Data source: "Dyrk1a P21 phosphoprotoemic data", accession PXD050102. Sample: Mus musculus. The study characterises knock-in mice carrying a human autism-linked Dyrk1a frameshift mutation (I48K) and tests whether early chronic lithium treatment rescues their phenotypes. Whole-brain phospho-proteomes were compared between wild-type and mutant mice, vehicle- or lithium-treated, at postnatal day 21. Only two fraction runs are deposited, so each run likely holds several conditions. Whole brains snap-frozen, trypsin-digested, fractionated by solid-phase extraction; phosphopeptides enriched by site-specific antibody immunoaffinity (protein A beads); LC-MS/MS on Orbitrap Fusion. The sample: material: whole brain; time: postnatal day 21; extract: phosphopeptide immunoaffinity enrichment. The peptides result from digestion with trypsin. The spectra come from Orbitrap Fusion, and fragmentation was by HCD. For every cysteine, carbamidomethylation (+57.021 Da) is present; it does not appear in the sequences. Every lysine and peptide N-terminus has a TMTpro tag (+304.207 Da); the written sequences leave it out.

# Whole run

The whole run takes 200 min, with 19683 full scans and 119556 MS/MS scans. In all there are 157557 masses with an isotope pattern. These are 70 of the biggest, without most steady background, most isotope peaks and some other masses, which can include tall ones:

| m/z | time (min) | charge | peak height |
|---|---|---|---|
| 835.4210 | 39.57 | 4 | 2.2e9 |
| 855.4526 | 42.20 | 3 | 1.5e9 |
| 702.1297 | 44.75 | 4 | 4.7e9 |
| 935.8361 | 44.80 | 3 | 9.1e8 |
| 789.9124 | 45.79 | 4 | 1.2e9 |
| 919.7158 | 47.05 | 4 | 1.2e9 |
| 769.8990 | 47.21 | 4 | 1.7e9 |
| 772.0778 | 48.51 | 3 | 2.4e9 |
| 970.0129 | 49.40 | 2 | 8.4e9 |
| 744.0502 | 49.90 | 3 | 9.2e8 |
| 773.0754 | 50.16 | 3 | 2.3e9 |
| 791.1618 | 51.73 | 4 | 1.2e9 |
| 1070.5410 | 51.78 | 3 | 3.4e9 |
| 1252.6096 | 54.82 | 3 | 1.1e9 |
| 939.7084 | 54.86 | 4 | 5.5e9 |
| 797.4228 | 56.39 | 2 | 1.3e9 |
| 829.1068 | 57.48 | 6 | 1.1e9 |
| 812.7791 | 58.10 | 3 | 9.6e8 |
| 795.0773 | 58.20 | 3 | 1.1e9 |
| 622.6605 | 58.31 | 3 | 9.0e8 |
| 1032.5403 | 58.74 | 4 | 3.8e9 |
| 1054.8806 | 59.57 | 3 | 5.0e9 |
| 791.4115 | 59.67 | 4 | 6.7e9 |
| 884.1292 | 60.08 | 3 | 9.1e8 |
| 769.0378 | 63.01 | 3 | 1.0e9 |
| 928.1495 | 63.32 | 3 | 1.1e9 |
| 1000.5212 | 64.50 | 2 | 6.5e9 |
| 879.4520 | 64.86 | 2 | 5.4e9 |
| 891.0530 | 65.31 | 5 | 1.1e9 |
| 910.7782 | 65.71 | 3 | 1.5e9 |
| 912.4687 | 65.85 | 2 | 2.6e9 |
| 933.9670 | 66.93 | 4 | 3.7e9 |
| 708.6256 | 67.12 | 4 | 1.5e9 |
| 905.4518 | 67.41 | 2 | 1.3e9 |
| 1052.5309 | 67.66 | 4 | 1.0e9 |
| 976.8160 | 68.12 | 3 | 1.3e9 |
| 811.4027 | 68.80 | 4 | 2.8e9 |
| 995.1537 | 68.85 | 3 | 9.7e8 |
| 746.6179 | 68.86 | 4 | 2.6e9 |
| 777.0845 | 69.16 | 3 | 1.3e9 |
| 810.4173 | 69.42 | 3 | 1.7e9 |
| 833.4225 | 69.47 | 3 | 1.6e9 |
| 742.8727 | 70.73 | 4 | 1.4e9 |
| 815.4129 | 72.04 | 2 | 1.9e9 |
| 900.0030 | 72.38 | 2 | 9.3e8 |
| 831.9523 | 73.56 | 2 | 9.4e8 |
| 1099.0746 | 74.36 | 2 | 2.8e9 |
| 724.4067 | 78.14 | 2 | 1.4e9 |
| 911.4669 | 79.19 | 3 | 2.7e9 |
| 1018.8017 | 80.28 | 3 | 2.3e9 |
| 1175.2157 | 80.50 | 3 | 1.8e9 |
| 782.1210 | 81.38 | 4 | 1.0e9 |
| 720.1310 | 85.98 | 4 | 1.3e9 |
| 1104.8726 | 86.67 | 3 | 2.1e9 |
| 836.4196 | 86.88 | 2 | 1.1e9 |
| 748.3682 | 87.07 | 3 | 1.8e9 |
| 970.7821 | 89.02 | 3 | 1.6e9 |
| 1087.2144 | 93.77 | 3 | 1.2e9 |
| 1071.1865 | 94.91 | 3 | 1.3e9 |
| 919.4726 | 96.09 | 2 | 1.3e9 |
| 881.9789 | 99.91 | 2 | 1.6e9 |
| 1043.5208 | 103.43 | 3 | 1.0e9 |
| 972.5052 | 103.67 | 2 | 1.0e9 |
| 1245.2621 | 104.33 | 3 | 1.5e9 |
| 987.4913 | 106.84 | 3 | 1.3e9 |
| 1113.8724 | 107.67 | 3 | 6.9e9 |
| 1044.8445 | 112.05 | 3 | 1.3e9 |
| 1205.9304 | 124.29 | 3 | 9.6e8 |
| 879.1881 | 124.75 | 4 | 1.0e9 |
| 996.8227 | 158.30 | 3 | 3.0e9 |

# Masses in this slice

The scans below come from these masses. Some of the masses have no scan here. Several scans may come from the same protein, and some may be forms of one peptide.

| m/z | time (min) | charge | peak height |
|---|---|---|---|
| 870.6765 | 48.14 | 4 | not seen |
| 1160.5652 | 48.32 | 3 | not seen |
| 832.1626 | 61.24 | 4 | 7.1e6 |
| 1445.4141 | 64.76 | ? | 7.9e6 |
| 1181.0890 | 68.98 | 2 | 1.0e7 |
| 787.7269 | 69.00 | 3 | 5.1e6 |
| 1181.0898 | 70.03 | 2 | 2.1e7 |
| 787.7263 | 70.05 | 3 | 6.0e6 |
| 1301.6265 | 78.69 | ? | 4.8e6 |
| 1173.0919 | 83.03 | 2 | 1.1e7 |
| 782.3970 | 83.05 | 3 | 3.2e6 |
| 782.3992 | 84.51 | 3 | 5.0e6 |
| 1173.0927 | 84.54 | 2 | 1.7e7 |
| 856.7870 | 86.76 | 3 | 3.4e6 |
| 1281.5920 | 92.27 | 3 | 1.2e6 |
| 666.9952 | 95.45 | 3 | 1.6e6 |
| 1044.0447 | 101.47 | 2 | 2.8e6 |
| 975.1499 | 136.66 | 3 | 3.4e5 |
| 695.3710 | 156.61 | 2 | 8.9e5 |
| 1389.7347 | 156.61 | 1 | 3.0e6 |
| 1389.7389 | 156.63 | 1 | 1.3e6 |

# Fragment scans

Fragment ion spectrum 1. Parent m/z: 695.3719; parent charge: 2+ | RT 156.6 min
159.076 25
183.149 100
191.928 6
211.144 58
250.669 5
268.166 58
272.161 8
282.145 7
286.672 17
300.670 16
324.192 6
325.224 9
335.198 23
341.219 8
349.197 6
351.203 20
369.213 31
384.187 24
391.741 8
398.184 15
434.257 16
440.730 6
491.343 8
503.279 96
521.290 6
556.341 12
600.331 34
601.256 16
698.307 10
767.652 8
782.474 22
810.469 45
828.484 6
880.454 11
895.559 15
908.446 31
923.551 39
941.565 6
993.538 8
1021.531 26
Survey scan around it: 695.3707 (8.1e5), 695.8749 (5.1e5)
Marked peaks:
* 434.257 = b1
* 503.279 = b2-H3PO4
* 600.331 = b3-H3PO4
* 601.256 = b2
* 698.307 = b3
* 810.469 = b5-H3PO4
* 880.454 = a5
* 908.446 = b5
* 923.551 = b6-H3PO4
* 993.538 = a6
* 1021.531 = b6
Interpretation: ES(ph)PPLLPPR
Probability: 99%
From: Son of sevenless homolog 1 (Sos1, Q62245)

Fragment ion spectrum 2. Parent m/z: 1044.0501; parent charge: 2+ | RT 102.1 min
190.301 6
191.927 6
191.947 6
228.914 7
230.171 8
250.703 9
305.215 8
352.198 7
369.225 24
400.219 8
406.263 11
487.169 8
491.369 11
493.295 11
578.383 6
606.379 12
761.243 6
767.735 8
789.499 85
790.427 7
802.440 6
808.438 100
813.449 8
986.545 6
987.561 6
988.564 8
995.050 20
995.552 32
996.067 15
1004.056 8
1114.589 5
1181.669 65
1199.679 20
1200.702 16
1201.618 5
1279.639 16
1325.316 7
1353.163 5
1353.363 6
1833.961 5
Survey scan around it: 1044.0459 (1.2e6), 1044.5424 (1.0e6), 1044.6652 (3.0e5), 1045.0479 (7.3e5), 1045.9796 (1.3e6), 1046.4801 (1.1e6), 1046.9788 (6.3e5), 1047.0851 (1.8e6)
Marked peaks:
* 305.215 = whole tag
* 352.198 = y3-NH3
* 369.225 = y3
* 406.263 = b1
* 493.295 = b2
* 578.383 = a3
* 606.379 = b3
* 789.499 = y7
* 790.427 = b5-H2O
* 808.438 = b5
* 987.561 = y9-H3PO4
* 995.050 = p-H3PO4²⁺
* 995.552 = p-H3PO4²⁺ isotope
* 1181.669 = y11-H3PO4
* 1279.639 = y11
Interpretation: TSISDPPES(ph)PPLLPPR
Probability: 90%
From: Son of sevenless homolog 1 (Sos1, Q62245)

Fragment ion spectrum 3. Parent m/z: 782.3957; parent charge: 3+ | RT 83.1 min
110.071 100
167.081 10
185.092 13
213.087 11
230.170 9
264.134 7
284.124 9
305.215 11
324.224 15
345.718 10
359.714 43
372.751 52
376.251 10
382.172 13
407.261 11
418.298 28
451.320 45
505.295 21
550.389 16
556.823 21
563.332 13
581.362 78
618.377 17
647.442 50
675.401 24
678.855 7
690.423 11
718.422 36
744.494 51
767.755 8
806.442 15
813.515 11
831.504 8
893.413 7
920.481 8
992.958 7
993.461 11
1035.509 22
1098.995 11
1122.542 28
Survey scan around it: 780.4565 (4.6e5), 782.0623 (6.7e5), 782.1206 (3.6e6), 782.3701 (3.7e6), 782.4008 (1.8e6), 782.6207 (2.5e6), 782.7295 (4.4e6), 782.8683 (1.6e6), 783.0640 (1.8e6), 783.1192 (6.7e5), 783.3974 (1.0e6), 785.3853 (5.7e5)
Marked peaks:
* 167.081 = int(SP-H2O)
* 185.092 = int(SP)
* 305.215 = whole tag
* 324.224 = y3²⁺
* 372.751 = y4²⁺
* 376.251 = b1
* 407.261 = y5-H3PO4²⁺
* 451.320 = y1
* 505.295 = b2
* 550.389 = y2
* 563.332 = y8-H3PO4²⁺
* 618.377 = b3
* 647.442 = y3
* 675.401 = b4
* 744.494 = y4
* 806.442 = b5
* 813.515 = y5-H3PO4
* 920.481 = b6
* 1035.509 = b7
* 1122.542 = b8
Interpretation: AELGMNDSPSQS(ph)PPVK
Probability: 95%
From: Acetyl-coenzyme A synthetase, cytoplasmic (Acss2, Q9QXG4)

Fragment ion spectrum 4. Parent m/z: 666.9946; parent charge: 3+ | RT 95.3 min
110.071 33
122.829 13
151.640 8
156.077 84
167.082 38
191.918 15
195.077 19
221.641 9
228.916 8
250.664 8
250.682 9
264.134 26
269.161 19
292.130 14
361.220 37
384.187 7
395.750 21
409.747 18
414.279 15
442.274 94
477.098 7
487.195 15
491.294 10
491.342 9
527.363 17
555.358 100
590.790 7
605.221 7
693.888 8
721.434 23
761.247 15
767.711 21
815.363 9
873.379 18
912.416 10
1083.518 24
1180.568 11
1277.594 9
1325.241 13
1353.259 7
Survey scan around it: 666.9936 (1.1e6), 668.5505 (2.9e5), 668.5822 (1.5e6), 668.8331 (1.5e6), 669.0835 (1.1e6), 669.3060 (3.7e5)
Marked peaks:
* 110.071 = immonium H
* 156.077 = y1
* 221.641 = b1²⁺
* 269.161 = y2
* 361.220 = b4-H3PO4²⁺
* 384.187 = y3
* 409.747 = b5-H3PO4²⁺
* 414.279 = a1
* 442.274 = b1
* 527.363 = a2
* 555.358 = b2
* 590.790 = y10²⁺
* 693.888 = b10-H3PO4²⁺
* 721.434 = b4-H3PO4
* 873.379 = y7
* 1083.518 = y9
* 1180.568 = y10
Interpretation: HLPS(ph)PPLTQEMDLH
Probability: 99%
From: Son of sevenless homolog 1 (Sos1, Q62245)

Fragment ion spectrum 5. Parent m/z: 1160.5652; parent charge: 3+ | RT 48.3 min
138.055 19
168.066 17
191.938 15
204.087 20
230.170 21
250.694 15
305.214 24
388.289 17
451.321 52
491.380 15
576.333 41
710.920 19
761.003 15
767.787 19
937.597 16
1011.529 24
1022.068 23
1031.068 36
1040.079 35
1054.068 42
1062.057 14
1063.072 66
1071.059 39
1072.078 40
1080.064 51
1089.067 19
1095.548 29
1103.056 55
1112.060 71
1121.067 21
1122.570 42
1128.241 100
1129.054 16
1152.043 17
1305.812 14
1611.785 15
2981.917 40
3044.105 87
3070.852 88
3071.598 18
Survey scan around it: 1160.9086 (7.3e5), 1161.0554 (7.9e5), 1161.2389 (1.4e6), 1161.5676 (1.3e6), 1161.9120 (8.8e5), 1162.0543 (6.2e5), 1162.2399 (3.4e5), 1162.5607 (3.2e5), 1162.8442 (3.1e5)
Marked peaks:
* 305.214 = whole tag
* 451.321 = y1
* 937.597 = b3
* 1011.529 = y6
* 1122.570 = y7-NH3
* 1305.812 = b7
Interpretation: AEKPSALNS(ph)EEETHEQSTEQDK
Probability: 30%
Could also be: AEKPSALNSEEET(ph)HEQSTEQDK [20%]; AEKPS(ph)ALNSEEETHEQSTEQDK [10%]
From: SPARC-like protein 1 (Sparcl1, P70663), if the peptide is right

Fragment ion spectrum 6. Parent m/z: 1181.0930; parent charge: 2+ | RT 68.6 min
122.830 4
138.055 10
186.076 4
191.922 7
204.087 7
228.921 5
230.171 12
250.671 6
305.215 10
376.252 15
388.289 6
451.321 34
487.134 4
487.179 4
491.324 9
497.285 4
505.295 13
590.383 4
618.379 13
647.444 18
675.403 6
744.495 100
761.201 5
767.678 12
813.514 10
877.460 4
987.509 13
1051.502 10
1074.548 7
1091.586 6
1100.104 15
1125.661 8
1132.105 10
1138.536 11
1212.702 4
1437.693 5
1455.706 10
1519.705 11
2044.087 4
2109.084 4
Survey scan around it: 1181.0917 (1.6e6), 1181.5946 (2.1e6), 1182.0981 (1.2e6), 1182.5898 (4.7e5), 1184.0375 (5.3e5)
Against scan 3, the neutral mass is about 16.01 Da heavier. Shared peaks include scan 3's b1, b2, b3, b4, y1, y3 and y4. Moved by the same mass: that scan's b7 to 1051.502, b8 to 1138.536.
Marked peaks:
* 305.215 = whole tag
* 376.252 = b1
* 451.321 = y1
* 505.295 = b2
* 590.383 = a3
* 618.379 = b3
* 647.444 = y3
* 675.403 = b4
* 744.495 = y4
* 813.514 = y5-H3PO4
* 987.509 = b7-CH4SO
* 1051.502 = b7
* 1074.548 = b8-CH4SO
* 1125.661 = y8-H3PO4
* 1132.105 = p-H3PO4²⁺
* 1138.536 = b8
* 1212.702 = y9-H3PO4
* 1519.705 = b12-H3PO4
Interpretation: AELGM(ox)NDSPSQS(ph)PPVK
Probability: 95%
From: Acetyl-coenzyme A synthetase, cytoplasmic (Acss2, Q9QXG4)

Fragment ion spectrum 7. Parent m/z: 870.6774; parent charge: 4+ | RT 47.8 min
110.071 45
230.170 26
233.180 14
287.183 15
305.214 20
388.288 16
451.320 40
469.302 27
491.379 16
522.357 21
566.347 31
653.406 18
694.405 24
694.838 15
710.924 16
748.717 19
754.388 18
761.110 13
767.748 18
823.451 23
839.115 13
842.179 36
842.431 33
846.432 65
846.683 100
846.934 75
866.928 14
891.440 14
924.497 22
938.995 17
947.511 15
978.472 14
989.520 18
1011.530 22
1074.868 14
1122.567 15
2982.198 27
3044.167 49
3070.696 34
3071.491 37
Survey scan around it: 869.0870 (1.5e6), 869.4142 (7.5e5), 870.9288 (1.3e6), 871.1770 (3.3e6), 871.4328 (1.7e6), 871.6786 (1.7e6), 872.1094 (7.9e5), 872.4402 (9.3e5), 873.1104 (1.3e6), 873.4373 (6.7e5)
Marked peaks:
* 110.071 = immonium H
* 305.214 = whole tag
* 451.320 = y1
* 469.302 = b3²⁺
* 566.347 = y2
* 653.406 = b7²⁺
* 694.405 = y3
* 694.838 = y9-NH3²⁺
* 823.451 = y4
* 924.497 = y5
* 938.995 = b12-NH3²⁺
* 947.511 = b12²⁺
* 1011.530 = y6
* 1122.567 = y7-NH3
Interpretation: AEKPSALNSEEET(ph)HEQSTEQDK
Probability: 50%
Could also be: AEKPSALNS(ph)EEETHEQSTEQDK [30%]
From: SPARC-like protein 1 (Sparcl1, P70663)

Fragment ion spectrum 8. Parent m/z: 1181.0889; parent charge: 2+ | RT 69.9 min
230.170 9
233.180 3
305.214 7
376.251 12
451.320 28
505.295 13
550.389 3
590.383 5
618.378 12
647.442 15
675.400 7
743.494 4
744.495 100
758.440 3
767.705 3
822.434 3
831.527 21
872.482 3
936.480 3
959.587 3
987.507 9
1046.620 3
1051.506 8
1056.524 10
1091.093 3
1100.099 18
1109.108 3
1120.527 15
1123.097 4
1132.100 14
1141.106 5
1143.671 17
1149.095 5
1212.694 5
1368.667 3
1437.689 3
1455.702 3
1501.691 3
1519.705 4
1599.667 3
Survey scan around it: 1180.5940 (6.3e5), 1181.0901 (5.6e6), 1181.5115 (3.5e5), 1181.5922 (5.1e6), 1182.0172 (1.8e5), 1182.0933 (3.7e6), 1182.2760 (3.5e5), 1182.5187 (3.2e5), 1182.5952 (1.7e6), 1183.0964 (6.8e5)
The same precursor as scan 6. A modification may sit on another residue here, which would move the fragments between the two sites. Recurring here: scan 6's b1, b2, b3, b4, b7, y1, y3 and y4.
Marked peaks:
* 305.214 = whole tag
* 376.251 = b1
* 451.320 = y1
* 505.295 = b2
* 550.389 = y2
* 590.383 = a3
* 618.378 = b3
* 647.442 = y3
* 675.400 = b4
* 744.495 = y4
* 758.440 = b5-CH4SO
* 822.434 = b5
* 831.527 = y5
* 872.482 = b6-CH4SO
* 936.480 = b6
* 959.587 = y6
* 987.507 = b7-CH4SO
* 1046.620 = y7
* 1051.506 = b7
* 1120.527 = b8-H3PO4
* 1132.100 = p-H3PO4²⁺
* 1143.671 = y8
* 1149.095 = p-CH4SO²⁺
* 1212.694 = y9-H3PO4
* 1519.705 = b12-H3PO4
* 1599.667 = b12-H2O
Interpretation: AELGM(ox)NDS(ph)PSQSPPVK
Probability: 99%
From: Acetyl-coenzyme A synthetase, cytoplasmic (Acss2, Q9QXG4)

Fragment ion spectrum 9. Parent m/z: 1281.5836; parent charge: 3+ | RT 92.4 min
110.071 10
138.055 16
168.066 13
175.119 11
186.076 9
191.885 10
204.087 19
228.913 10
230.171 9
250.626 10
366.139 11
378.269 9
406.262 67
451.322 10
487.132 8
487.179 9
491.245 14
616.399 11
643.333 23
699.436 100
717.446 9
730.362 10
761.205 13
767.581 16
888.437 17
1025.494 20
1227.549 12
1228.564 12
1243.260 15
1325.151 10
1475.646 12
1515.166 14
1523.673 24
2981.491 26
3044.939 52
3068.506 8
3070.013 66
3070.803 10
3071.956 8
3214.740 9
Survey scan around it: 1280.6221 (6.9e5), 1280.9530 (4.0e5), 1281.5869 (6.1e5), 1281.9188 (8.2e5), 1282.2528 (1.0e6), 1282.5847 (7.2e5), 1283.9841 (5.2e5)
Marked peaks:
* 110.071 = immonium H
* 175.119 = y1
* 378.269 = a1
* 406.262 = b1
* 616.399 = b3
* 643.333 = y5
* 699.436 = b4-H3PO4
* 730.362 = y6
* 888.437 = y8
* 1025.494 = y9
* 1227.549 = y11
* 1515.166 = y29-NH3²⁺
* 1523.673 = y29²⁺
Interpretation: TPLT(ph)PPPASGTSSNTDVCSVFDSDHSASPFHSR
Probability: 35%
Could also be: TPLTPPPAS(ph)GTSSNTDVCSVFDSDHSASPFHSR [15%]; TPLTPPPASGTS(ph)SNTDVCSVFDSDHSASPFHSR [10%]; TPLTPPPASGTSS(ph)NTDVCSVFDSDHSASPFHSR [10%]
From: Son of sevenless homolog 1 (Sos1, Q62245), if the peptide is right

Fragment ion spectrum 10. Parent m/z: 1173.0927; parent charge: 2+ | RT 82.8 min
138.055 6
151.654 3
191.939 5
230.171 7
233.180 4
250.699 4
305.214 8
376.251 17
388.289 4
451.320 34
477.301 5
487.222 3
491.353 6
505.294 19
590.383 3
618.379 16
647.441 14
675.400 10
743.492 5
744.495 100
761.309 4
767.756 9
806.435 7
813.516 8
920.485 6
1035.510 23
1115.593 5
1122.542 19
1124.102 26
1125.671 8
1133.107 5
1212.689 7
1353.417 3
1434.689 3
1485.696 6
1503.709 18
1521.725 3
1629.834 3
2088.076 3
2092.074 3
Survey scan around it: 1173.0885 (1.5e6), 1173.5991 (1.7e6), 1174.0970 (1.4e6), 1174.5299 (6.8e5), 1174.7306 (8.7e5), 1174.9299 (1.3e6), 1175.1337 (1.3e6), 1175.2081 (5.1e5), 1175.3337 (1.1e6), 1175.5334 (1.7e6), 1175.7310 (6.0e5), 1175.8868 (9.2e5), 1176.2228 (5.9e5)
The same neutral mass as scan 3, in a different charge state and at about the same time. Recurring here: that scan's b4, b5, b6, b7, b8, y1, y3 and y4.
Marked peaks:
* 305.214 = whole tag
* 376.251 = b1
* 451.320 = y1
* 477.301 = a2
* 505.294 = b2
* 590.383 = a3
* 618.379 = b3
* 647.441 = y3
* 675.400 = b4
* 744.495 = y4
* 806.435 = b5
* 813.516 = y5-H3PO4
* 920.485 = b6
* 1035.510 = b7
* 1122.542 = b8
* 1124.102 = p-H3PO4²⁺
* 1212.689 = y9-H3PO4
* 1434.689 = b11
* 1503.709 = b12-H3PO4
* 1521.725 = y11-H2O
* 1629.834 = y13-H3PO4
Interpretation: AELGMNDSPSQS(ph)PPVK
Probability: 99%
From: Acetyl-coenzyme A synthetase, cytoplasmic (Acss2, Q9QXG4)

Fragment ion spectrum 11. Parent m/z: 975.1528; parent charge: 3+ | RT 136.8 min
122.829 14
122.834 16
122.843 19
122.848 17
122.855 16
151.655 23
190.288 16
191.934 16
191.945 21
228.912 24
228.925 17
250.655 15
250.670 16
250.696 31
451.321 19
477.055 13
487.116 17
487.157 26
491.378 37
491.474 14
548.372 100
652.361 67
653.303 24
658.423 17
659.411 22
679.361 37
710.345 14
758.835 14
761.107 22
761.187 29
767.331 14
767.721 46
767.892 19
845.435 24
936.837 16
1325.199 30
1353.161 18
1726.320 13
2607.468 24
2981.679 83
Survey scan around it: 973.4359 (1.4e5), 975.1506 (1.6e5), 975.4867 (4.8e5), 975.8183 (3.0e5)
Marked peaks:
* 451.321 = y1
* 548.372 = y2
* 652.361 = b3
* 658.423 = y3-H2O
* 659.411 = y3-NH3
Interpretation: FAEPDS(ph)EENILFEENVQPK
Probability: 60%
From: Son of sevenless homolog 1 (Sos1, Q62245), if the peptide is right

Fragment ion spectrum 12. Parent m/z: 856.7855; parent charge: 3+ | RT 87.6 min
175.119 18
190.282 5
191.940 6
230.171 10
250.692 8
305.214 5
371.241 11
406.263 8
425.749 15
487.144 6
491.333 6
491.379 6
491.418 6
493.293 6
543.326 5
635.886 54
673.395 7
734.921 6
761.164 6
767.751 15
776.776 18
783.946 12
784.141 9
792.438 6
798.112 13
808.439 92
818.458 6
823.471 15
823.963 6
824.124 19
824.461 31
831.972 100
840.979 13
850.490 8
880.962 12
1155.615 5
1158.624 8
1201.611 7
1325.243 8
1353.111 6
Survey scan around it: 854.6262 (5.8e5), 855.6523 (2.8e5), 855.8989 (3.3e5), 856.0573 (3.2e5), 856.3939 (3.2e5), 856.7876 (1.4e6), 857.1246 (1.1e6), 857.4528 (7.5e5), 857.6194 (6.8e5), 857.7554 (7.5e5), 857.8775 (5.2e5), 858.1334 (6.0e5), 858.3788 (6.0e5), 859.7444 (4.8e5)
Compared with scan 2, this peptide measures about 481.25 Da heavier. Recurring here: scan 2's b1, b2 and b5. Moved by the same mass: that scan's y3 to 850.490 (y7 here).
Marked peaks:
* 175.119 = y1
* 305.214 = whole tag
* 371.241 = y3
* 406.263 = b1
* 425.749 = y7²⁺
* 493.293 = b2
* 635.886 = y11²⁺
* 734.921 = y13-H3PO4²⁺
* 808.439 = b5
* 824.124 = p-H3PO4³⁺
* 824.461 = p-H3PO4³⁺ isotope
* 831.972 = y15-H3PO4²⁺
* 850.490 = y7
* 880.962 = y15²⁺
Interpretation: TSISDPPES(ph)PPLLPPREPVR
Probability: 90%
From: Son of sevenless homolog 1 (Sos1, Q62245)

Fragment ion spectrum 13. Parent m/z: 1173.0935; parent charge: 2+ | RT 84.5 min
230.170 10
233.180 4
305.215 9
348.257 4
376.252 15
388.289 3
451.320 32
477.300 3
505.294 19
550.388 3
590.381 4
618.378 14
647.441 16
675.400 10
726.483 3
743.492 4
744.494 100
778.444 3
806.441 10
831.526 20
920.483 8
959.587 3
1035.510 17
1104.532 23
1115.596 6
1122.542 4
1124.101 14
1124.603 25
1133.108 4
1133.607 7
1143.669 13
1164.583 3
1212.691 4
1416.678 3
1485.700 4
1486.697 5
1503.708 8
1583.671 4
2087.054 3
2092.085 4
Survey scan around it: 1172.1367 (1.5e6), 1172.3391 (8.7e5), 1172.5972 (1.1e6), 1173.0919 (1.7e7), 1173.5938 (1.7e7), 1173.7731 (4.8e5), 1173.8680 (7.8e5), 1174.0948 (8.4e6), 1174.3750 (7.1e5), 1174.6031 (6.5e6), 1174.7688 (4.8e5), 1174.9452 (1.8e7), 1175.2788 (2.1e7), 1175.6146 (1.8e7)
The same precursor as scan 10, but 2 min later. A modification may sit on another residue here, which would move the fragments between the two sites. Shared peaks include that scan's b3, b4, b5, b6, b7, y1, y3 and y4.
Marked peaks:
* 305.215 = whole tag
* 348.257 = a1
* 376.252 = b1
* 451.320 = y1
* 477.300 = a2
* 505.294 = b2
* 550.388 = y2
* 590.381 = a3
* 618.378 = b3
* 647.441 = y3
* 675.400 = b4
* 726.483 = y4-H2O
* 744.494 = y4
* 778.444 = a5
* 806.441 = b5
* 831.526 = y5
* 920.483 = b6
* 959.587 = y6
* 1035.510 = b7
* 1104.532 = b8-H3PO4
* 1124.101 = p-H3PO4²⁺
* 1124.603 = p-H3PO4²⁺ isotope
* 1143.669 = y8
* 1164.583 = p-NH3²⁺
* 1212.691 = y9-H3PO4
* 1416.678 = b11-H3PO4
* 1503.708 = b12-H3PO4
* 1583.671 = b12-H2O
Interpretation: AELGMNDS(ph)PSQSPPVK
Probability: 90%
Could also be: AELGMNDSPS(ph)QSPPVK [10%]
From: Acetyl-coenzyme A synthetase, cytoplasmic (Acss2, Q9QXG4)

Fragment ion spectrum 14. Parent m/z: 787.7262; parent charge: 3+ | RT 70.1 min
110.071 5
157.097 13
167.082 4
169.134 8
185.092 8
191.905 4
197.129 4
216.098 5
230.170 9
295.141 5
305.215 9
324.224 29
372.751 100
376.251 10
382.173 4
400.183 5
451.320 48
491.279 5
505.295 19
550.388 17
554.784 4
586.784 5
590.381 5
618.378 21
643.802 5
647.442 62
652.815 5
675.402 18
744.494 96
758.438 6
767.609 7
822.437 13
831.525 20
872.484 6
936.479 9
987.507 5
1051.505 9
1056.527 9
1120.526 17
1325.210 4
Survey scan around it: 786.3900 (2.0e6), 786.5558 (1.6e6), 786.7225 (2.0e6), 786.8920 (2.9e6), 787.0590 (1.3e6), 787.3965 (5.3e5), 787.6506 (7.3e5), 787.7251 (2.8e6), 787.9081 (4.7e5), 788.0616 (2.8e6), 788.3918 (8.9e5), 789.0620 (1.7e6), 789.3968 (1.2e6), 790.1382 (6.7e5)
The same neutral mass as scan 8, in a different charge state and at about the same time. The peaks in common include scan 8's b5, b6, b7, y1, y2, y3, y4 and y5.
Marked peaks:
* 157.097 = int(PS-CO)
* 167.082 = int(PS-H2O)
* 169.134 = int(PV-CO)
* 185.092 = int(PS)
* 197.129 = int(PV)
* 216.098 = int(SQ)
* 305.215 = whole tag
* 324.224 = y3²⁺
* 372.751 = y4²⁺
* 376.251 = b1
* 400.183 = int(PSQS)
* 451.320 = y1
* 505.295 = b2
* 550.388 = y2
* 590.381 = a3
* 618.378 = b3
* 647.442 = y3
* 675.402 = b4
* 744.494 = y4
* 758.438 = b5-CH4SO
* 822.437 = b5
* 831.525 = y5
* 872.484 = b6-CH4SO
* 936.479 = b6
* 987.507 = b7-CH4SO
* 1051.505 = b7
* 1120.526 = b8-H3PO4
Interpretation: AELGM(ox)NDS(ph)PSQSPPVK
Probability: 90%
Could also be: AELGM(ox)NDSPS(ph)QSPPVK [10%]
From: Acetyl-coenzyme A synthetase, cytoplasmic (Acss2, Q9QXG4)

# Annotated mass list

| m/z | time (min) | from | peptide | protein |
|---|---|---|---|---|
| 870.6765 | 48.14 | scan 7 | AEKPSALNSEEET(ph)HEQSTEQDK (site uncertain) | Sparcl1 |
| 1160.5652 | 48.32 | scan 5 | AEKPSALNS(ph)EEETHEQSTEQDK (only a guess) | Sparcl1, if the peptide is right |
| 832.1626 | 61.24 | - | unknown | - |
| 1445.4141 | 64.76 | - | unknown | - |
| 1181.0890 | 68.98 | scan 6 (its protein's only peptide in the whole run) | AELGM(ox)NDSPSQS(ph)PPVK | Acss2 (rests on one peptide) |
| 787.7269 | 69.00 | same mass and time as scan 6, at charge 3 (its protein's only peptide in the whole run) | AELGM(ox)NDSPSQS(ph)PPVK | Acss2 (rests on one peptide) |
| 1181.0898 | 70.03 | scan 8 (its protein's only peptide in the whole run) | AELGM(ox)NDS(ph)PSQSPPVK | Acss2 (rests on one peptide) |
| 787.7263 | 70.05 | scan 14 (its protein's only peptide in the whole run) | AELGM(ox)NDS(ph)PSQSPPVK (site uncertain) | Acss2 (rests on one peptide) |
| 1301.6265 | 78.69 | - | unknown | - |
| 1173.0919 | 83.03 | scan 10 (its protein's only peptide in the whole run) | AELGMNDSPSQS(ph)PPVK | Acss2 (rests on one peptide) |
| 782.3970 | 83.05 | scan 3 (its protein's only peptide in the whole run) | AELGMNDSPSQS(ph)PPVK | Acss2 (rests on one peptide) |
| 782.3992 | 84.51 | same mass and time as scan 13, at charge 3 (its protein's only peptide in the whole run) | AELGMNDS(ph)PSQSPPVK (site uncertain) | Acss2 (rests on one peptide) |
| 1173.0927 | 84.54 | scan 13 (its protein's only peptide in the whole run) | AELGMNDS(ph)PSQSPPVK (site uncertain) | Acss2 (rests on one peptide) |
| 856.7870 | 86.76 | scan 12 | TSISDPPES(ph)PPLLPPREPVR | Sos1 |
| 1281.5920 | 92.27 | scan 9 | TPLT(ph)PPPASGTSSNTDVCSVFDSDHSASPFHSR (only a guess) | Sos1, if the peptide is right |
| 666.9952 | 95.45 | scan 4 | HLPS(ph)PPLTQEMDLH | Sos1 |
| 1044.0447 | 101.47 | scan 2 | TSISDPPES(ph)PPLLPPR | Sos1 |
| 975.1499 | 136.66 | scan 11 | FAEPDS(ph)EENILFEENVQPK (uncertain) | Sos1, if the peptide is right |
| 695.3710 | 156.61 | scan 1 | ES(ph)PPLLPPR | Sos1 |
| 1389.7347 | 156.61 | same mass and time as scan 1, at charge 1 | ES(ph)PPLLPPR | Sos1 |
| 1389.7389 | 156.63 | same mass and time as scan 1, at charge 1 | ES(ph)PPLLPPR | Sos1 |

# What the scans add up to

- Scans 1, 2, 4 and 12: 4 peptides of Son of sevenless homolog 1 (Sos1, Q62245). These scans cover residues 1188-1207 and 1258-1271 of its 1319 residues. Scans 9 and 11 may belong here too.